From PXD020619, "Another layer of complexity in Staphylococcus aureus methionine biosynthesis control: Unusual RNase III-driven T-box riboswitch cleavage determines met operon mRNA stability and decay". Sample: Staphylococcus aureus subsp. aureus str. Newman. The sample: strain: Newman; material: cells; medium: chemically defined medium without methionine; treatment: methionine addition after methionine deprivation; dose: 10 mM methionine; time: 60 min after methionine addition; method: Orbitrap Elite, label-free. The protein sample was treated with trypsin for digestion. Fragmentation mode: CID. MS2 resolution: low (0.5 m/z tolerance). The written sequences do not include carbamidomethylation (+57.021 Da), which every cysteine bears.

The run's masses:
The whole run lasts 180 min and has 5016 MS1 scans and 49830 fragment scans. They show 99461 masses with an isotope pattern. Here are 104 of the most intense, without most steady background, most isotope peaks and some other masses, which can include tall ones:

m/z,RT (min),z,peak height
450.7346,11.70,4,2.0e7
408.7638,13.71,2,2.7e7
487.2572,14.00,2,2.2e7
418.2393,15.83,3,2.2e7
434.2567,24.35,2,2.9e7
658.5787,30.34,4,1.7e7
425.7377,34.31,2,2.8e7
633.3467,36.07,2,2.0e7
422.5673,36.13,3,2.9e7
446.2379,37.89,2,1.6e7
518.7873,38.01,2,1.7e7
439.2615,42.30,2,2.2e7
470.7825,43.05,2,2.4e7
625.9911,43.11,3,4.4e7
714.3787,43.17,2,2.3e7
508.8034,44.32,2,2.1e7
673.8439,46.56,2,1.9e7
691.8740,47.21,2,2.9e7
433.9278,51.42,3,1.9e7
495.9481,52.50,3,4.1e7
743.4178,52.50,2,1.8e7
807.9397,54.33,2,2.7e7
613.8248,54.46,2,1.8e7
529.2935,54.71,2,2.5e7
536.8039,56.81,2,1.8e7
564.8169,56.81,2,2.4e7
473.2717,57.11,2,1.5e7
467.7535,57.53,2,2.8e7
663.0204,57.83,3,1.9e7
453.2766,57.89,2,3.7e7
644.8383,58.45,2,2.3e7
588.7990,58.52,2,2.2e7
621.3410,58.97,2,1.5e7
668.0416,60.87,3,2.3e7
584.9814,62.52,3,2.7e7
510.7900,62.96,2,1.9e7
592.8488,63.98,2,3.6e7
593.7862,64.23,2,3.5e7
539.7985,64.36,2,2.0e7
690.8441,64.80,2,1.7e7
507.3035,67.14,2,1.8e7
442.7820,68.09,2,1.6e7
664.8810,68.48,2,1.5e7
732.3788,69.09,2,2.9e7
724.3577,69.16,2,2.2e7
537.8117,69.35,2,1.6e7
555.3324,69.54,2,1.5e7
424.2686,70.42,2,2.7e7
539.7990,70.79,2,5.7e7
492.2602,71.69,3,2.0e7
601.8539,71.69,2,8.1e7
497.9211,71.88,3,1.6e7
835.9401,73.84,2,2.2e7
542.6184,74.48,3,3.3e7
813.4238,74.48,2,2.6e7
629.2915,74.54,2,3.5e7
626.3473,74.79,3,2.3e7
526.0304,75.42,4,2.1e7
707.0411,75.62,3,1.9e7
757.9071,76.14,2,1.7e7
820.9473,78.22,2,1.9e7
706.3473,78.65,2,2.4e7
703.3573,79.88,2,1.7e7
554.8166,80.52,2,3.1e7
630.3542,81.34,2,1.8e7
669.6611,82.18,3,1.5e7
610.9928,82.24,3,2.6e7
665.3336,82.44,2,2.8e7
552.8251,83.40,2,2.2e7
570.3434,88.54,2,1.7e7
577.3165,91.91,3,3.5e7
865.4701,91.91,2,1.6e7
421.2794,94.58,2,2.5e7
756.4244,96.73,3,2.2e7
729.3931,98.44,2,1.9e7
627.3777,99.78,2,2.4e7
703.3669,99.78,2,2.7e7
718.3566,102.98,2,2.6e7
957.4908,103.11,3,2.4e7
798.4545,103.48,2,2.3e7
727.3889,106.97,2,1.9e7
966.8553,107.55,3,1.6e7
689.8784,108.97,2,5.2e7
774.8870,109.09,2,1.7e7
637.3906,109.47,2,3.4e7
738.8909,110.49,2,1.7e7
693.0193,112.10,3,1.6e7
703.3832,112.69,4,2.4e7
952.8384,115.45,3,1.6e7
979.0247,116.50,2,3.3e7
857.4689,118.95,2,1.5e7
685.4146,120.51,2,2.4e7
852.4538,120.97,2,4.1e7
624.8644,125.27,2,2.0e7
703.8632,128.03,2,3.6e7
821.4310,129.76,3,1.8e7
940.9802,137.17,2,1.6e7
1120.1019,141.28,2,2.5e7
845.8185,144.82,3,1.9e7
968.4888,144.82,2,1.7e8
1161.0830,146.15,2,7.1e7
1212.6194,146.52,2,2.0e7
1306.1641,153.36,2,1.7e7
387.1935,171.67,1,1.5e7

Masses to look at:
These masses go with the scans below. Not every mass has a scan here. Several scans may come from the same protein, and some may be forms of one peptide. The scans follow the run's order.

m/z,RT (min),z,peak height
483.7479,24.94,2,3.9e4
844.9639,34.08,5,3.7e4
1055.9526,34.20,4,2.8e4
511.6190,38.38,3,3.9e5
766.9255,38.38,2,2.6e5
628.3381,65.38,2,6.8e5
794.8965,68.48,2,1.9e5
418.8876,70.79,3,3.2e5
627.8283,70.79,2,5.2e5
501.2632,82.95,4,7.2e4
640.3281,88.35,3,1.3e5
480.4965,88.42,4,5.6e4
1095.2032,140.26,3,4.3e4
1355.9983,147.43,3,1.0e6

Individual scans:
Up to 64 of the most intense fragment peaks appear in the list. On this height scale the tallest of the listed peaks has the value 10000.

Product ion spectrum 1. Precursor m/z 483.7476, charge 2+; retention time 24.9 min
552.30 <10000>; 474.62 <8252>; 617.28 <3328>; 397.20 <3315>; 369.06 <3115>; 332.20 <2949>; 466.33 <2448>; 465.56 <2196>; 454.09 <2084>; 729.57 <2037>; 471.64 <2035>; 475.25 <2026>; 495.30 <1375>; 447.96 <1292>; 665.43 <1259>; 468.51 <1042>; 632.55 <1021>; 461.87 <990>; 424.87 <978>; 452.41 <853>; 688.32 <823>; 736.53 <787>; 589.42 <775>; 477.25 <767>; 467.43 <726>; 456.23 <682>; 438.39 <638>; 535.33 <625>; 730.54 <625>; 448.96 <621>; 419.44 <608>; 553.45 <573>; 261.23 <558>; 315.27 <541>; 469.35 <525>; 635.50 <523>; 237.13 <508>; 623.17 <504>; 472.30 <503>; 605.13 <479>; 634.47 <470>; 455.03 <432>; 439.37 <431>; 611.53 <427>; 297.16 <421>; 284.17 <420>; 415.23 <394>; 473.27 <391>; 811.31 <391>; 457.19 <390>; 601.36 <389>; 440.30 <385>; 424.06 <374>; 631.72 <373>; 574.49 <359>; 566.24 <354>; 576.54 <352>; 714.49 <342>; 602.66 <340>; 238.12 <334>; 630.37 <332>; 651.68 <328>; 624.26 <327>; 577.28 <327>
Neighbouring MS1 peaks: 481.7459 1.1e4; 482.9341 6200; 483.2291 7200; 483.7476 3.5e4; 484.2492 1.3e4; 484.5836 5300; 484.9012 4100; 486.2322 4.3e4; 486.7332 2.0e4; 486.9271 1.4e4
Proposed sequence: ETALGYANK
Estimated probability: 0.99
Protein: Sucrose-6-phosphate hydrolase (scrB, A0A0H3K9M9)
Annotated peaks:
y(2) +NK 261.23
y(3) +A 332.20
y(4) +Y 495.30
y(5) +G 552.30
y(6) +L 665.43
y(7) +A 736.53
y(7)^2+ 369.06
b(4) 415.23
b(5) +G 472.30
y(5)-NH3 535.33
b(3)-H2O 284.17
b(4)-H2O 397.20
b(6)-H2O 617.28
b(7)-H2O 688.32
precursor-H2O^2+ 474.62
y(5) 13C 553.45

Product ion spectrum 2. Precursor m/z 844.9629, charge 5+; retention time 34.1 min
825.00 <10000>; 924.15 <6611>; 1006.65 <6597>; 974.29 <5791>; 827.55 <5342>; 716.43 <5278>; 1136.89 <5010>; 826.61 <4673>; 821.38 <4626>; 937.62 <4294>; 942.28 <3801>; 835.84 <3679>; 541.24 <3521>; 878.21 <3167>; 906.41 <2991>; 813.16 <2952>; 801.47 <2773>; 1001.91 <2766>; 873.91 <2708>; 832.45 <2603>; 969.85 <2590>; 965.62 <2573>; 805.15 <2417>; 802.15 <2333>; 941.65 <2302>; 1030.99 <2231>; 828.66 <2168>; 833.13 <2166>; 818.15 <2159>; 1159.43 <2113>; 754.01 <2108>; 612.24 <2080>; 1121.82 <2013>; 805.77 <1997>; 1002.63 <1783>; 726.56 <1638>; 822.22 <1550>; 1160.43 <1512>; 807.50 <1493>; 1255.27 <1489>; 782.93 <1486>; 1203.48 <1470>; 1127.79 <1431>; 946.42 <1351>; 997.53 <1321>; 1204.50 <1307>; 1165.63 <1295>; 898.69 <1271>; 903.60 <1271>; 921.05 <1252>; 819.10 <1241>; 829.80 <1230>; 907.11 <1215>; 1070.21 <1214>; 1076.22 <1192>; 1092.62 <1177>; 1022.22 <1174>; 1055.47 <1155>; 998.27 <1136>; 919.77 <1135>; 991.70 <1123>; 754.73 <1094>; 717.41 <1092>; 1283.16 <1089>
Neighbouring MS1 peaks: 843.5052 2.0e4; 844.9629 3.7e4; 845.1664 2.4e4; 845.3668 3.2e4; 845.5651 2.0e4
Proposed sequence: TPEEAALEHDDNNKNHYNENTRYEYDEDSNATHQR at M+1
Estimated probability: 0.35
Could also be: TPEEAALEHDDNNKNHYN[+0.9840]ENTRYEYDEDSNATHQR, 0.15; TPEEAALEHDDNNKNHYNEN[+0.9840]TRYEYDEDSNATHQR, 0.10; TPEEAALEHDDNNKNHYNENTRYEYDEDSN[+0.9840]ATHQR, 0.05; anything else, 0.35
Protein: Ribonuclease BN (NWMN_1821, A0A0H3K978), if the peptide is right
Annotated peaks (best match):
y(4) 541.24
y(5) +A 612.24
y(6) +N 726.56
b(14)^2+ 782.93
b(28)^3+ 1136.89

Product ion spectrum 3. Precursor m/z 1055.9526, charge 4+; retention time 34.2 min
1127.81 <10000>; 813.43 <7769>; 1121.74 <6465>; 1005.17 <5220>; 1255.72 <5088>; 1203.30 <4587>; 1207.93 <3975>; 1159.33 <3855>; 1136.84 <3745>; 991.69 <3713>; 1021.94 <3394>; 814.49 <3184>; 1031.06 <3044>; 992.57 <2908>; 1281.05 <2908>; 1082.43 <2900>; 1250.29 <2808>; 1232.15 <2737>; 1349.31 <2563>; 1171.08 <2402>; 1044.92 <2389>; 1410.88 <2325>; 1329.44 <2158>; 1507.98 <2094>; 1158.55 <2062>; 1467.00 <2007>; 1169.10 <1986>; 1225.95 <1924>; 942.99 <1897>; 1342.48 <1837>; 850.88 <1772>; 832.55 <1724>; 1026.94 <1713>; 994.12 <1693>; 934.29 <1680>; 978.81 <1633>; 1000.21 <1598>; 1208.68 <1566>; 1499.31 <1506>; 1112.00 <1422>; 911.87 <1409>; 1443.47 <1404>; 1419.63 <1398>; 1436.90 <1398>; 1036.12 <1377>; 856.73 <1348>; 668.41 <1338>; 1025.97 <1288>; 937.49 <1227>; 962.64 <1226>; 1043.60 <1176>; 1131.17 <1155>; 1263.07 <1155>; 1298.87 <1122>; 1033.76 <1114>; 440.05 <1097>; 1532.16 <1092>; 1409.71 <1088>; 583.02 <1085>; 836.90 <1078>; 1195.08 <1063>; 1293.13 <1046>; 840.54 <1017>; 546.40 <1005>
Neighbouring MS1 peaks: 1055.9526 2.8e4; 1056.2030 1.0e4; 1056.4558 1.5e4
Proposed sequence: TPEEAALEHDDNNKNHYNENTRYEYDEDSNATHQR at M+1
Estimated probability: 0.30
Could also be: TPEEAALEHDDNNKNHYNEN[+0.9840]TRYEYDEDSNATHQR, 0.20; TPEEAALEHDDNNKNHYN[+0.9840]ENTRYEYDEDSNATHQR, 0.15; TPEEAALEHDDNNKN[+0.9840]HYNENTRYEYDEDSNATHQR, 0.10; anything else, 0.25
Protein: Ribonuclease BN (NWMN_1821, A0A0H3K978), if the peptide is right
Annotated peaks (best match):
y(3) +HQR 440.05
y(7) 813.43
y(11)^2+ 668.41
y(15)^2+ 942.99
y(16)^2+ +N 1000.21
y(18)^2+ +NE 1121.74
y(19)^2+ +Y 1203.30
y(24)^3+ 1005.17
y(29)^3+ 1207.93
b(11) 1208.68
b(24)^2+ 1443.47
b(24)^3+ 962.64
b(28)^3+ 1136.84
b(13)-NH3 1419.63
y(7) 13C 814.49

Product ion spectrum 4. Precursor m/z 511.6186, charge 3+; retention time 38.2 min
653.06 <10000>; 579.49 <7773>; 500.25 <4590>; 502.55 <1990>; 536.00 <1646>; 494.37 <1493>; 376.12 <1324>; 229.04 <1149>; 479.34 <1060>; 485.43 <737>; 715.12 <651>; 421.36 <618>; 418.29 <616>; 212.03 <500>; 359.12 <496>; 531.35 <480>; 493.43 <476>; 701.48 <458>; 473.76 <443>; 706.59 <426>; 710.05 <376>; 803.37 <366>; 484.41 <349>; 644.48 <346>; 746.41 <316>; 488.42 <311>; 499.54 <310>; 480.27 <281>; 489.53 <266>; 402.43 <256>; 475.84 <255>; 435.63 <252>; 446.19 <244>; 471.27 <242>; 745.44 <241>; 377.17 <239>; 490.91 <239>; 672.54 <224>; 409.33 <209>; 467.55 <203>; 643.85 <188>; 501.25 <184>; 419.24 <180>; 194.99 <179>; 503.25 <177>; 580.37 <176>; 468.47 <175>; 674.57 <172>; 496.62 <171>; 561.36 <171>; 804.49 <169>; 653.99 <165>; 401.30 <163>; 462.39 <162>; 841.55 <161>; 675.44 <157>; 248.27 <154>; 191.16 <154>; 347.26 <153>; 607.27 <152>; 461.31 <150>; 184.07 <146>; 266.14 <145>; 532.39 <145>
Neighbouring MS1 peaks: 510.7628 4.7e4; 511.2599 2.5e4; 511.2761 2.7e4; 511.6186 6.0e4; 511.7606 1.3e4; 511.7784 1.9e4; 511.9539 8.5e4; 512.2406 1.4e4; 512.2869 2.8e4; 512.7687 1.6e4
Proposed sequence: NNFSTKPNVIAVTK
Estimated probability: 0.99
Protein: Pyridoxal phosphate homeostasis protein (NWMN_1098, A0A0H3K8A7)
Annotated peaks:
y(4) 418.29
y(5) +I 531.35
y(8)^2+ +PNV 421.36
y(9)^2+ +K 485.43
y(10)^2+ +T 536.00
y(11)^2+ +S 579.49
y(12)^2+ +F 653.06
y(13)^2+ +N 710.05
b(2) +NN 229.04
b(3) +F 376.12
b(2)-NH3 212.03
b(3)-NH3 359.12
b(4)-NH3 446.19
b(3) 13C 377.17
y(4) 13C 419.24
y(5) 13C 532.39

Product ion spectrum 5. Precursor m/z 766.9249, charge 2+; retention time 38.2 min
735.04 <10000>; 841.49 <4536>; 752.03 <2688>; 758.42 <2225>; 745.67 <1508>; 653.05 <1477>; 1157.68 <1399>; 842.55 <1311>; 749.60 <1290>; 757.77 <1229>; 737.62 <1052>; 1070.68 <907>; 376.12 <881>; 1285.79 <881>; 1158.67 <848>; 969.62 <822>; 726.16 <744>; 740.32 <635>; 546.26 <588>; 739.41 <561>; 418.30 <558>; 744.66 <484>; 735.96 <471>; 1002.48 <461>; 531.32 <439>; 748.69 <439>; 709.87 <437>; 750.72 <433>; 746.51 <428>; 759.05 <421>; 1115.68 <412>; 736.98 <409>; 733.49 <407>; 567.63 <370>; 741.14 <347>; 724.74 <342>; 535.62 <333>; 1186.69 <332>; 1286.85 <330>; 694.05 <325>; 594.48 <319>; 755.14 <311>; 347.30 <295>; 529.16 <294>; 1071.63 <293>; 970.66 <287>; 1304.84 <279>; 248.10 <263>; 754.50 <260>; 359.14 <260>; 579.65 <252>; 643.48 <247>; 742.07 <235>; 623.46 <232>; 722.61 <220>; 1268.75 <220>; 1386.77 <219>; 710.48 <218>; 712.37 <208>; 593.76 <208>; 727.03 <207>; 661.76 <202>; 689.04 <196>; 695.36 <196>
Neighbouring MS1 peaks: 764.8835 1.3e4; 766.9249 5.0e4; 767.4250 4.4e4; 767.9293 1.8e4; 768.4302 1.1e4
Same neutral mass as scan 4, in a different charge state and at about the same time. Shared peaks include that scan's b(3), y(4), y(5), y(12)^2+ and y(13)^2+.
Proposed sequence: NNFSTKPNVIAVTK
Estimated probability: 0.99
Protein: Pyridoxal phosphate homeostasis protein (NWMN_1098, A0A0H3K8A7)
Annotated peaks:
y(2) +TK 248.10
y(3) +V 347.30
y(4) +A 418.30
y(5) +I 531.32
y(8) +PNV 841.49
y(9) +K 969.62
y(10) +T 1070.68
y(11) +S 1157.68
y(12) +F 1304.84
y(12)^2+ 653.05
y(13)^2+ +N 709.87
b(3) +NNF 376.12
b(9) 1002.48
b(10) +I 1115.68
b(11) +A 1186.69
b(12) +V 1285.79
b(13) +T 1386.77
b(3)-NH3 359.14
b(5)-H2O 546.26
b(12)-NH3 1268.75
precursor-H2O^2+ 757.77
y(8) 13C 842.55
y(9) 13C 970.66
y(10) 13C 1071.63
y(11) 13C 1158.67

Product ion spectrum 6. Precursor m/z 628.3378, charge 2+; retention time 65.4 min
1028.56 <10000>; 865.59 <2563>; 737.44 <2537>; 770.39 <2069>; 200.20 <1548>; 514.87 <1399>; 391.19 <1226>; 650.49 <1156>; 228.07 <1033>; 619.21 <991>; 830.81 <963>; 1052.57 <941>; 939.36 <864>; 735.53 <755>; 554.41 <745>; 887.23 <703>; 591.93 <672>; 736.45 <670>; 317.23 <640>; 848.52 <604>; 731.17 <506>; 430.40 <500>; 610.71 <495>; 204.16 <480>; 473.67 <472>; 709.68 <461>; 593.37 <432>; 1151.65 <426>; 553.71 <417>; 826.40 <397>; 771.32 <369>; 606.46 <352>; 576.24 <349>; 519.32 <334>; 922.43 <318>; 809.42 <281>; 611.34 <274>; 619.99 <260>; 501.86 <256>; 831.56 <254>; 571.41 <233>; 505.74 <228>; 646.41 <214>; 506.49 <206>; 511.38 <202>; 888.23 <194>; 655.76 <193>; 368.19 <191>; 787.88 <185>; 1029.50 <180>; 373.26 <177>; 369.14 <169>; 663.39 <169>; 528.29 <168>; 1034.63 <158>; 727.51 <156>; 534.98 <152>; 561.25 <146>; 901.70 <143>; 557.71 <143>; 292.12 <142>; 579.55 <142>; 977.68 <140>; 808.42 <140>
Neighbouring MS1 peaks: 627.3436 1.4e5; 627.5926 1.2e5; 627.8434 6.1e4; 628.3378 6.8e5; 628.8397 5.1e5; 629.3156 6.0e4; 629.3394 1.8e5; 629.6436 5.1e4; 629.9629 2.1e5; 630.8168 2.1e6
Proposed sequence: NIYQSGYILGK
Estimated probability: 0.99
Protein: Sucrose-6-phosphate hydrolase (scrB, A0A0H3K9M9)
Annotated peaks:
y(2) +GK 204.16
y(3) +L 317.23
y(4) +I 430.40
y(5) +Y 593.37
y(6) +G 650.49
y(7) +S 737.44
y(8) +Q 865.59
y(9) +Y 1028.56
y(9)^2+ 514.87
y(10)^2+ +I 571.41
b(2) +NI 228.07
b(3) +Y 391.19
b(4) +Q 519.32
b(7) +SGY 826.40
b(8) +I 939.36
b(9) +L 1052.57
y(8)-NH3 848.52
b(6)-NH3 646.41
b(7)-H2O 808.42
b(7)-NH3 809.42
b(8)-NH3 922.43
a(2) 200.20
precursor-H2O^2+ 619.21
y(9) 13C 1029.50

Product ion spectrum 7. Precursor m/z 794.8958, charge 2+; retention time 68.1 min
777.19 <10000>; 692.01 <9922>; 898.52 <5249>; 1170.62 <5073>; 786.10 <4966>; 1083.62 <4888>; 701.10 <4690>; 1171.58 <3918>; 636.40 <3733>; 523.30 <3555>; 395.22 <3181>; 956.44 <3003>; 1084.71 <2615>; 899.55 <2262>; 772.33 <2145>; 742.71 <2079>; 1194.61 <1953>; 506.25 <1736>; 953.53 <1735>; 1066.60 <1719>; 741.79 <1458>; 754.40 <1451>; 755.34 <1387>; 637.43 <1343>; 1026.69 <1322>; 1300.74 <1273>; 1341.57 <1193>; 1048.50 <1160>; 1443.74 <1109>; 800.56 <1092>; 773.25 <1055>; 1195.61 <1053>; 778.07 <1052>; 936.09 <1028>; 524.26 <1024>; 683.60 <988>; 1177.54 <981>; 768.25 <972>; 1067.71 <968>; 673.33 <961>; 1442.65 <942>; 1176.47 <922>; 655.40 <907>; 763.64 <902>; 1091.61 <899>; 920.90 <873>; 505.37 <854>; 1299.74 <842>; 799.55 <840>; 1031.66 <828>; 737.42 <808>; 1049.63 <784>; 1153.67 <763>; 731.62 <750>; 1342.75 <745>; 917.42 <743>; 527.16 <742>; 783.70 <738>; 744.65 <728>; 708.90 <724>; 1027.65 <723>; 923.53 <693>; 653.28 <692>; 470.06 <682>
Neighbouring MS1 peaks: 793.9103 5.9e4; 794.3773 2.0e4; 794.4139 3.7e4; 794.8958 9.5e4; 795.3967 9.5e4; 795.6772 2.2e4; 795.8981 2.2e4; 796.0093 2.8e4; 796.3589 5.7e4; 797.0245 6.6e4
Proposed sequence: TSTESGQVYLQFTK
Estimated probability: 0.99
Protein: Sucrose-6-phosphate hydrolase (scrB, A0A0H3K9M9)
Annotated peaks:
y(3) +FTK 395.22
y(4) +Q 523.30
y(5) +L 636.40
y(6) +Y 799.55
y(7) +V 898.52
y(8) +Q 1026.69
y(9) +G 1083.62
y(10) +S 1170.62
y(11) +E 1299.74
y(12)^2+ +T 701.10
y(13)^2+ +S 744.65
b(5) 506.25
b(9) 953.53
b(11) +LQ 1194.61
b(12) +F 1341.57
b(13) +T 1442.65
y(10)-NH3 1153.67
y(12)-H2O^2+ 692.01
b(7)-H2O 673.33
b(8)-H2O 772.33
b(10)-H2O 1048.50
b(11)-NH3 1177.54
b(10) or y(9)-NH3 1066.60
precursor-H2O^2+ 786.10
y(4) 13C 524.26
y(5) 13C 637.43
b(8)-H2O 13C 773.25
y(7) 13C 899.55
y(8) 13C 1027.65
y(9) 13C 1084.71
y(10) 13C 1171.58
b(11) 13C 1195.61
b(12) 13C 1342.75

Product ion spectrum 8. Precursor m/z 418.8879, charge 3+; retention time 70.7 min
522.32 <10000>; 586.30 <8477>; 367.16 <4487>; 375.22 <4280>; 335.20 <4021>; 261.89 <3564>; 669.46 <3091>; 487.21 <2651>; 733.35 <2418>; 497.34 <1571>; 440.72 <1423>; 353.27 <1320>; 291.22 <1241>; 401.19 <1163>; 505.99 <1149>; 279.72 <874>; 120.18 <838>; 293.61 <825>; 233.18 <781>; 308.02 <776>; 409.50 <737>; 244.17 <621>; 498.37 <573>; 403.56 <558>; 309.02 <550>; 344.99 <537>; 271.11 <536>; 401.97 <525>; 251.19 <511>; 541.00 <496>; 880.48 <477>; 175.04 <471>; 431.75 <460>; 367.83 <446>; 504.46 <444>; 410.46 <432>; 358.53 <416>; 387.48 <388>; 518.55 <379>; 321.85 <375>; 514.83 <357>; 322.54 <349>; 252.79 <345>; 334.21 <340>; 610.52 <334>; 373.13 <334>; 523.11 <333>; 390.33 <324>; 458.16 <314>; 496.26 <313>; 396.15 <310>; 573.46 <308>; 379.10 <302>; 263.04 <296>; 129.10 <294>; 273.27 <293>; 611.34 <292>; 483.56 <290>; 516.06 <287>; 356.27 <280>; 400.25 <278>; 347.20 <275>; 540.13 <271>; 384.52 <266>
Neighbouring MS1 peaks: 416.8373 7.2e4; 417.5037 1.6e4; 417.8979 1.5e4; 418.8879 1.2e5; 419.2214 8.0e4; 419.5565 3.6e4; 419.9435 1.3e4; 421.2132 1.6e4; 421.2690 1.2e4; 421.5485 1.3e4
Proposed sequence: KDDQVFFLSR
Estimated probability: 0.99
Protein: Ribonuclease BN (NWMN_1821, A0A0H3K978)
Annotated peaks:
y(1) +R 175.04
y(3) +LS 375.22
y(4) +F 522.32
y(4)^2+ 261.89
y(5) +F 669.46
y(5)^2+ 335.20
y(8)^2+ +DQV 505.99
b(4) 487.21
b(5) +V 586.30
b(5)^2+ 293.61
b(6) +F 733.35
b(6)^2+ 367.16
b(7) +F 880.48
b(7)^2+ 440.72
b(8)^2+ or y(8)-H2O^2+ 497.34
immonium F 120.18

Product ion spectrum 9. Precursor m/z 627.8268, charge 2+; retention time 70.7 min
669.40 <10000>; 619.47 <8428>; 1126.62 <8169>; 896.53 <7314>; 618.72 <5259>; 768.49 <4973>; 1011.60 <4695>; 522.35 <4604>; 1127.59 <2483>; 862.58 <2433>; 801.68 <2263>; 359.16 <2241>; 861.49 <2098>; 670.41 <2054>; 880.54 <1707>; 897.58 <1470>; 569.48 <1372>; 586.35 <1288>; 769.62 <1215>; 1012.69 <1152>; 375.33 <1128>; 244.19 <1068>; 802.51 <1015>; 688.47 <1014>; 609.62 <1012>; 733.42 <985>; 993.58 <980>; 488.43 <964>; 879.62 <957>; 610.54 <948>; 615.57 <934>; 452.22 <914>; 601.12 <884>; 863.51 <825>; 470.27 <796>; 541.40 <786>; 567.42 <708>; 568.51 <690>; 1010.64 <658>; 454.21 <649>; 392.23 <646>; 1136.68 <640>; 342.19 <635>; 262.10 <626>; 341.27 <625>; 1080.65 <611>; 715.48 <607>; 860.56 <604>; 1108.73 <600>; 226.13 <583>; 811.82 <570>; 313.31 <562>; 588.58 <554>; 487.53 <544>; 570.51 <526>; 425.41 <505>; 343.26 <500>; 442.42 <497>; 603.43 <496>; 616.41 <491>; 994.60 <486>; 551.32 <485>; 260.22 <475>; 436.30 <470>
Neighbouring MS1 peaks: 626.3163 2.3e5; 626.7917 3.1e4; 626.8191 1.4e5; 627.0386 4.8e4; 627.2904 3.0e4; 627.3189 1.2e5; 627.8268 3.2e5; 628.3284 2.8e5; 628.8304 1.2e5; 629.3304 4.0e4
Same neutral mass as scan 8, at another charge and at about the same time. Recurring here: that scan's b(5), b(6), b(7), y(3), y(4) and y(5).
Proposed sequence: KDDQVFFLSR
Estimated probability: 0.99
Protein: Ribonuclease BN (NWMN_1821, A0A0H3K978)
Annotated peaks:
y(2) +SR 262.10
y(3) +L 375.33
y(4) +F 522.35
y(5) +F 669.40
y(6) +V 768.49
y(7) +Q 896.53
y(8) +D 1011.60
y(9) +D 1126.62
b(2) +KD 244.19
b(3) +D 359.16
b(5) +QV 586.35
b(6) +F 733.42
b(7) +F 880.54
b(8) +L 993.58
b(9) +S 1080.65
y(7)-NH3 879.62
y(9)-H2O 1108.73
b(2)-H2O 226.13
b(3)-H2O 341.27
b(3)-NH3 342.19
b(4)-NH3 470.27
b(6)-H2O 715.48
precursor-H2O^2+ 618.72
y(5) 13C 670.41
y(6) 13C 769.62
y(7) 13C 897.58
y(8) 13C 1012.69
y(9) 13C 1127.59

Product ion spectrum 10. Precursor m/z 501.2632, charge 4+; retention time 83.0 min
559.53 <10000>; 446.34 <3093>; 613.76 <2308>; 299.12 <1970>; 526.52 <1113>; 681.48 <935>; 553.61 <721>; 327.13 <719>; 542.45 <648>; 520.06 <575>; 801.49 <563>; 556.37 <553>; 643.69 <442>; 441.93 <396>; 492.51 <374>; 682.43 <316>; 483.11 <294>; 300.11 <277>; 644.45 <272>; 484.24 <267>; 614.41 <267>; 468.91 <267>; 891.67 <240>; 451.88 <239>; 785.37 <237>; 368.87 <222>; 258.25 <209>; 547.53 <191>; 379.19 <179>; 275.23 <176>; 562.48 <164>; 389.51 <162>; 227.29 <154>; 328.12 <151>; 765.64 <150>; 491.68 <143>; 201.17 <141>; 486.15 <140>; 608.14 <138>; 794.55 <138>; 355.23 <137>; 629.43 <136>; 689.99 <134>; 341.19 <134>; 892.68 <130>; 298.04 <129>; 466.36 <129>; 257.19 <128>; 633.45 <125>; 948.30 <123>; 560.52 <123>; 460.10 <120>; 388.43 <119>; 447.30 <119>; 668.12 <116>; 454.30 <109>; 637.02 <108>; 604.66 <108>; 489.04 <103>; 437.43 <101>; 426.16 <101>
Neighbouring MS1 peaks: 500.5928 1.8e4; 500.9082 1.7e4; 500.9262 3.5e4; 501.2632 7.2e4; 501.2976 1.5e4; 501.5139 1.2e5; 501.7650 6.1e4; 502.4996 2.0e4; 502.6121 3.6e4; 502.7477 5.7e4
Proposed sequence: YYVSHQWFPLGAVHGLK
Estimated probability: 0.99
Protein: Sucrose-6-phosphate hydrolase (scrB, A0A0H3K9M9)
Annotated peaks:
y(7) 681.48
y(9) +PL 891.67
y(9)^2+ 446.34
y(10)^2+ +F 520.06
y(12)^3+ +QW 451.88
y(14)^3+ +SH 526.52
y(15)^3+ +V 559.53
b(2) +YY 327.13
b(8)^2+ 556.37
a(2) or y(3)-H2O 299.12
y(16)^3+ or b(16)-H2O^3+ 613.76
y(7) 13C 682.43
y(9) 13C 892.68

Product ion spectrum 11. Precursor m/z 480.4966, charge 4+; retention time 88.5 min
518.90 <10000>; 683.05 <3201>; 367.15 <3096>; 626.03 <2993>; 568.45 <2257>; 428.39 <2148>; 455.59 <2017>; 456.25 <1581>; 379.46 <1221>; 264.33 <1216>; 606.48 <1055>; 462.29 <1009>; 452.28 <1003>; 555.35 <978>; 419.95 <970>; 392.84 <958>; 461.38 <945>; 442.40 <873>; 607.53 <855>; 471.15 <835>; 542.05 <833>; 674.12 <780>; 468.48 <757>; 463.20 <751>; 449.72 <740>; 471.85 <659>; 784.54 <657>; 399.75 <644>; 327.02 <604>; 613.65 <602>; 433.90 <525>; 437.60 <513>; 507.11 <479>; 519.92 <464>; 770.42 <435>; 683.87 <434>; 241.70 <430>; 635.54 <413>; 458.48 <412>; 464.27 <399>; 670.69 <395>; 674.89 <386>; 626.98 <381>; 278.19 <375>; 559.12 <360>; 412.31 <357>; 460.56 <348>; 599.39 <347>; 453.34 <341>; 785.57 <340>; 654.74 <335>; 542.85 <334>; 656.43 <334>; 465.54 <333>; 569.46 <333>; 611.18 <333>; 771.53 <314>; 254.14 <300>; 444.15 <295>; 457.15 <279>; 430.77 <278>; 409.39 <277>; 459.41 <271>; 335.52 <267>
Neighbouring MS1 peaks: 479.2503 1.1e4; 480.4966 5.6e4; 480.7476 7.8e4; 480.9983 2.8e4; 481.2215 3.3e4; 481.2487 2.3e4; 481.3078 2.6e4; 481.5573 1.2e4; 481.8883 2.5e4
Proposed sequence: VKDVINDVDYFHALDR
Estimated probability: 0.99
Protein: Pyridoxal phosphate homeostasis protein (NWMN_1098, A0A0H3K8A7)
Annotated peaks:
y(7)^2+ 461.38
y(8)^2+ +D 518.90
y(9)^2+ +V 568.45
y(10)^2+ +D 626.03
y(11)^2+ +N 683.05
y(11)^3+ 455.59
b(5) 555.35
b(7) +ND 784.54
b(7)^2+ 392.84
y(4)-H2O 456.25
b(8)^2+ or b(4) 442.40
y(4)-H2O 13C 457.15
b(7) 13C 785.57

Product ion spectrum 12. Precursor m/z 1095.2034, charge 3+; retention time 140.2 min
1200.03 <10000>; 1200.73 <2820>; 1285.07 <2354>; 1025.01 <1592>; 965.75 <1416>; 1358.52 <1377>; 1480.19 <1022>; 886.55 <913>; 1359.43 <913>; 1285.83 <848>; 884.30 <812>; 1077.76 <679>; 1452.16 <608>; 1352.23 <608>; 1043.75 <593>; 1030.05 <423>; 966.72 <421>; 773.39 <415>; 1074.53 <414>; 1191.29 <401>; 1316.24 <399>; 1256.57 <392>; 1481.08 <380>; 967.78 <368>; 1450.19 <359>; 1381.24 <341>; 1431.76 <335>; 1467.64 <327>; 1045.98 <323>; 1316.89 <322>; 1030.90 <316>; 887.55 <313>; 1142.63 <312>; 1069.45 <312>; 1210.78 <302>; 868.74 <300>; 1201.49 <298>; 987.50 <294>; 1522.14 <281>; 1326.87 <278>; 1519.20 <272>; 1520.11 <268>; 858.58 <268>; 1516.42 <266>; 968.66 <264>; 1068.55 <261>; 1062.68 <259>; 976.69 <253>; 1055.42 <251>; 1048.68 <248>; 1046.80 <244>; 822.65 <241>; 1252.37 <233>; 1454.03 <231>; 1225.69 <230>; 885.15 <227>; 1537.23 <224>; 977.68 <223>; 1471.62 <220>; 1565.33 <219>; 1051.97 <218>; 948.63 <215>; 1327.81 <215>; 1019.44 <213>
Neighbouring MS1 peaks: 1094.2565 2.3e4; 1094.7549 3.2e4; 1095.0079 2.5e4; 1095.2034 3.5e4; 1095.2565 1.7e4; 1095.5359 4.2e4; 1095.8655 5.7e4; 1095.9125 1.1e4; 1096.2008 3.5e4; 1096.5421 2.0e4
Proposed sequence: VLIGWM[+15.9949]GLPEIEYPTDNEGWAHCLTIPR
Estimated probability: 0.90
Protein: Sucrose-6-phosphate hydrolase (scrB, A0A0H3K9M9)
Annotated peaks:
y(10) 1210.78
y(15)^2+ 884.30
y(16)^2+ +Y 965.75
y(17)^2+ +E 1030.05
y(20)^2+ +PEI 1200.03
y(22)^2+ +GL 1285.07
y(23)^2+ +M[+15.9949] 1358.52
b(7) 773.39
b(8) +L 886.55
b(11) +PEI 1225.69
b(8) 13C 887.55

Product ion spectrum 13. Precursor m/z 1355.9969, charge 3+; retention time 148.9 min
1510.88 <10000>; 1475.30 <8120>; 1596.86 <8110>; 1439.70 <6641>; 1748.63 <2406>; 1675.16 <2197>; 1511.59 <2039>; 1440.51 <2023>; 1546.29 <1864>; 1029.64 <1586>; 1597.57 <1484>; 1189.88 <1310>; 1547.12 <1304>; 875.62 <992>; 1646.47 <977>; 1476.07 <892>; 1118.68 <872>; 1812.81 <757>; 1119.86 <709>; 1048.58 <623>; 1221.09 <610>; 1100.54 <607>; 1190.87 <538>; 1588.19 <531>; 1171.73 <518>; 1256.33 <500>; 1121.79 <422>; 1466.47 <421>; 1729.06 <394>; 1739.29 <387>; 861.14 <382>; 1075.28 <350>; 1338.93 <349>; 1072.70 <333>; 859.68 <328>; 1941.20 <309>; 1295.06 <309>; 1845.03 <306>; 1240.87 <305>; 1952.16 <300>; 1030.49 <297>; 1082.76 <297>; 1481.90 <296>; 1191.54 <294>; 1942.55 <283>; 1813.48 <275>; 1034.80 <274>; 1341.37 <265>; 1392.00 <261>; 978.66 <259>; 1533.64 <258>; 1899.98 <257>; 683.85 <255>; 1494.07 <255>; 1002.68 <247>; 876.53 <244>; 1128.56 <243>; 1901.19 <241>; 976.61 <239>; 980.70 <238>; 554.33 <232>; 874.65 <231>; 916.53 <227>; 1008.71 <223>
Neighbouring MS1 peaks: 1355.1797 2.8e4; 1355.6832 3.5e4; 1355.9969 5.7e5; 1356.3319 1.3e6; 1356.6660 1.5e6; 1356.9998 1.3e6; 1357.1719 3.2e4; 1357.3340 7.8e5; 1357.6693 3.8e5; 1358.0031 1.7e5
Proposed sequence: unknown

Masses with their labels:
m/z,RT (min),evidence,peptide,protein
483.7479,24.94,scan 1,ETALGYANK,scrB
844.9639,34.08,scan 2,TPEEAALEHDDNNKNHYNENTRYEYDEDSNATHQR at M+1 (only a guess),"Ribonuclease BN (A0A0H3K978), if the peptide is right"
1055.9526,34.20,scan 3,TPEEAALEHDDNNKNHYNENTRYEYDEDSNATHQR at M+1 (only a guess),"Ribonuclease BN (A0A0H3K978), if the peptide is right"
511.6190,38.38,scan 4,NNFSTKPNVIAVTK,Pyridoxal phosphate homeostasis protein (A0A0H3K8A7)
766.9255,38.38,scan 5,NNFSTKPNVIAVTK,Pyridoxal phosphate homeostasis protein (A0A0H3K8A7)
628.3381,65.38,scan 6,NIYQSGYILGK,scrB
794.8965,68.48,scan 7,TSTESGQVYLQFTK,scrB
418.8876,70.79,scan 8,KDDQVFFLSR,Ribonuclease BN (A0A0H3K978)
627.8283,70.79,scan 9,KDDQVFFLSR,Ribonuclease BN (A0A0H3K978)
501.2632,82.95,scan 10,YYVSHQWFPLGAVHGLK,scrB
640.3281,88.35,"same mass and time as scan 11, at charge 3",VKDVINDVDYFHALDR,Pyridoxal phosphate homeostasis protein (A0A0H3K8A7)
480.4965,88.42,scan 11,VKDVINDVDYFHALDR,Pyridoxal phosphate homeostasis protein (A0A0H3K8A7)
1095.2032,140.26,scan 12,VLIGWM[+15.9949]GLPEIEYPTDNEGWAHCLTIPR,scrB
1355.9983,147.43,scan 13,unlabelled,-

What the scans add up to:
- Scans 1, 6, 7, 10 and 12: 5 peptides of Sucrose-6-phosphate hydrolase (scrB, A0A0H3K9M9). These scans cover residues 59-75, 252-262, 298-325, 350-358 and 473-486 of its 494 residues.
- Scans 4, 5 and 11: 2 peptides of Pyridoxal phosphate homeostasis protein (NWMN_1098, A0A0H3K8A7). These scans cover residues 21-34 and 84-99 of its 224 residues.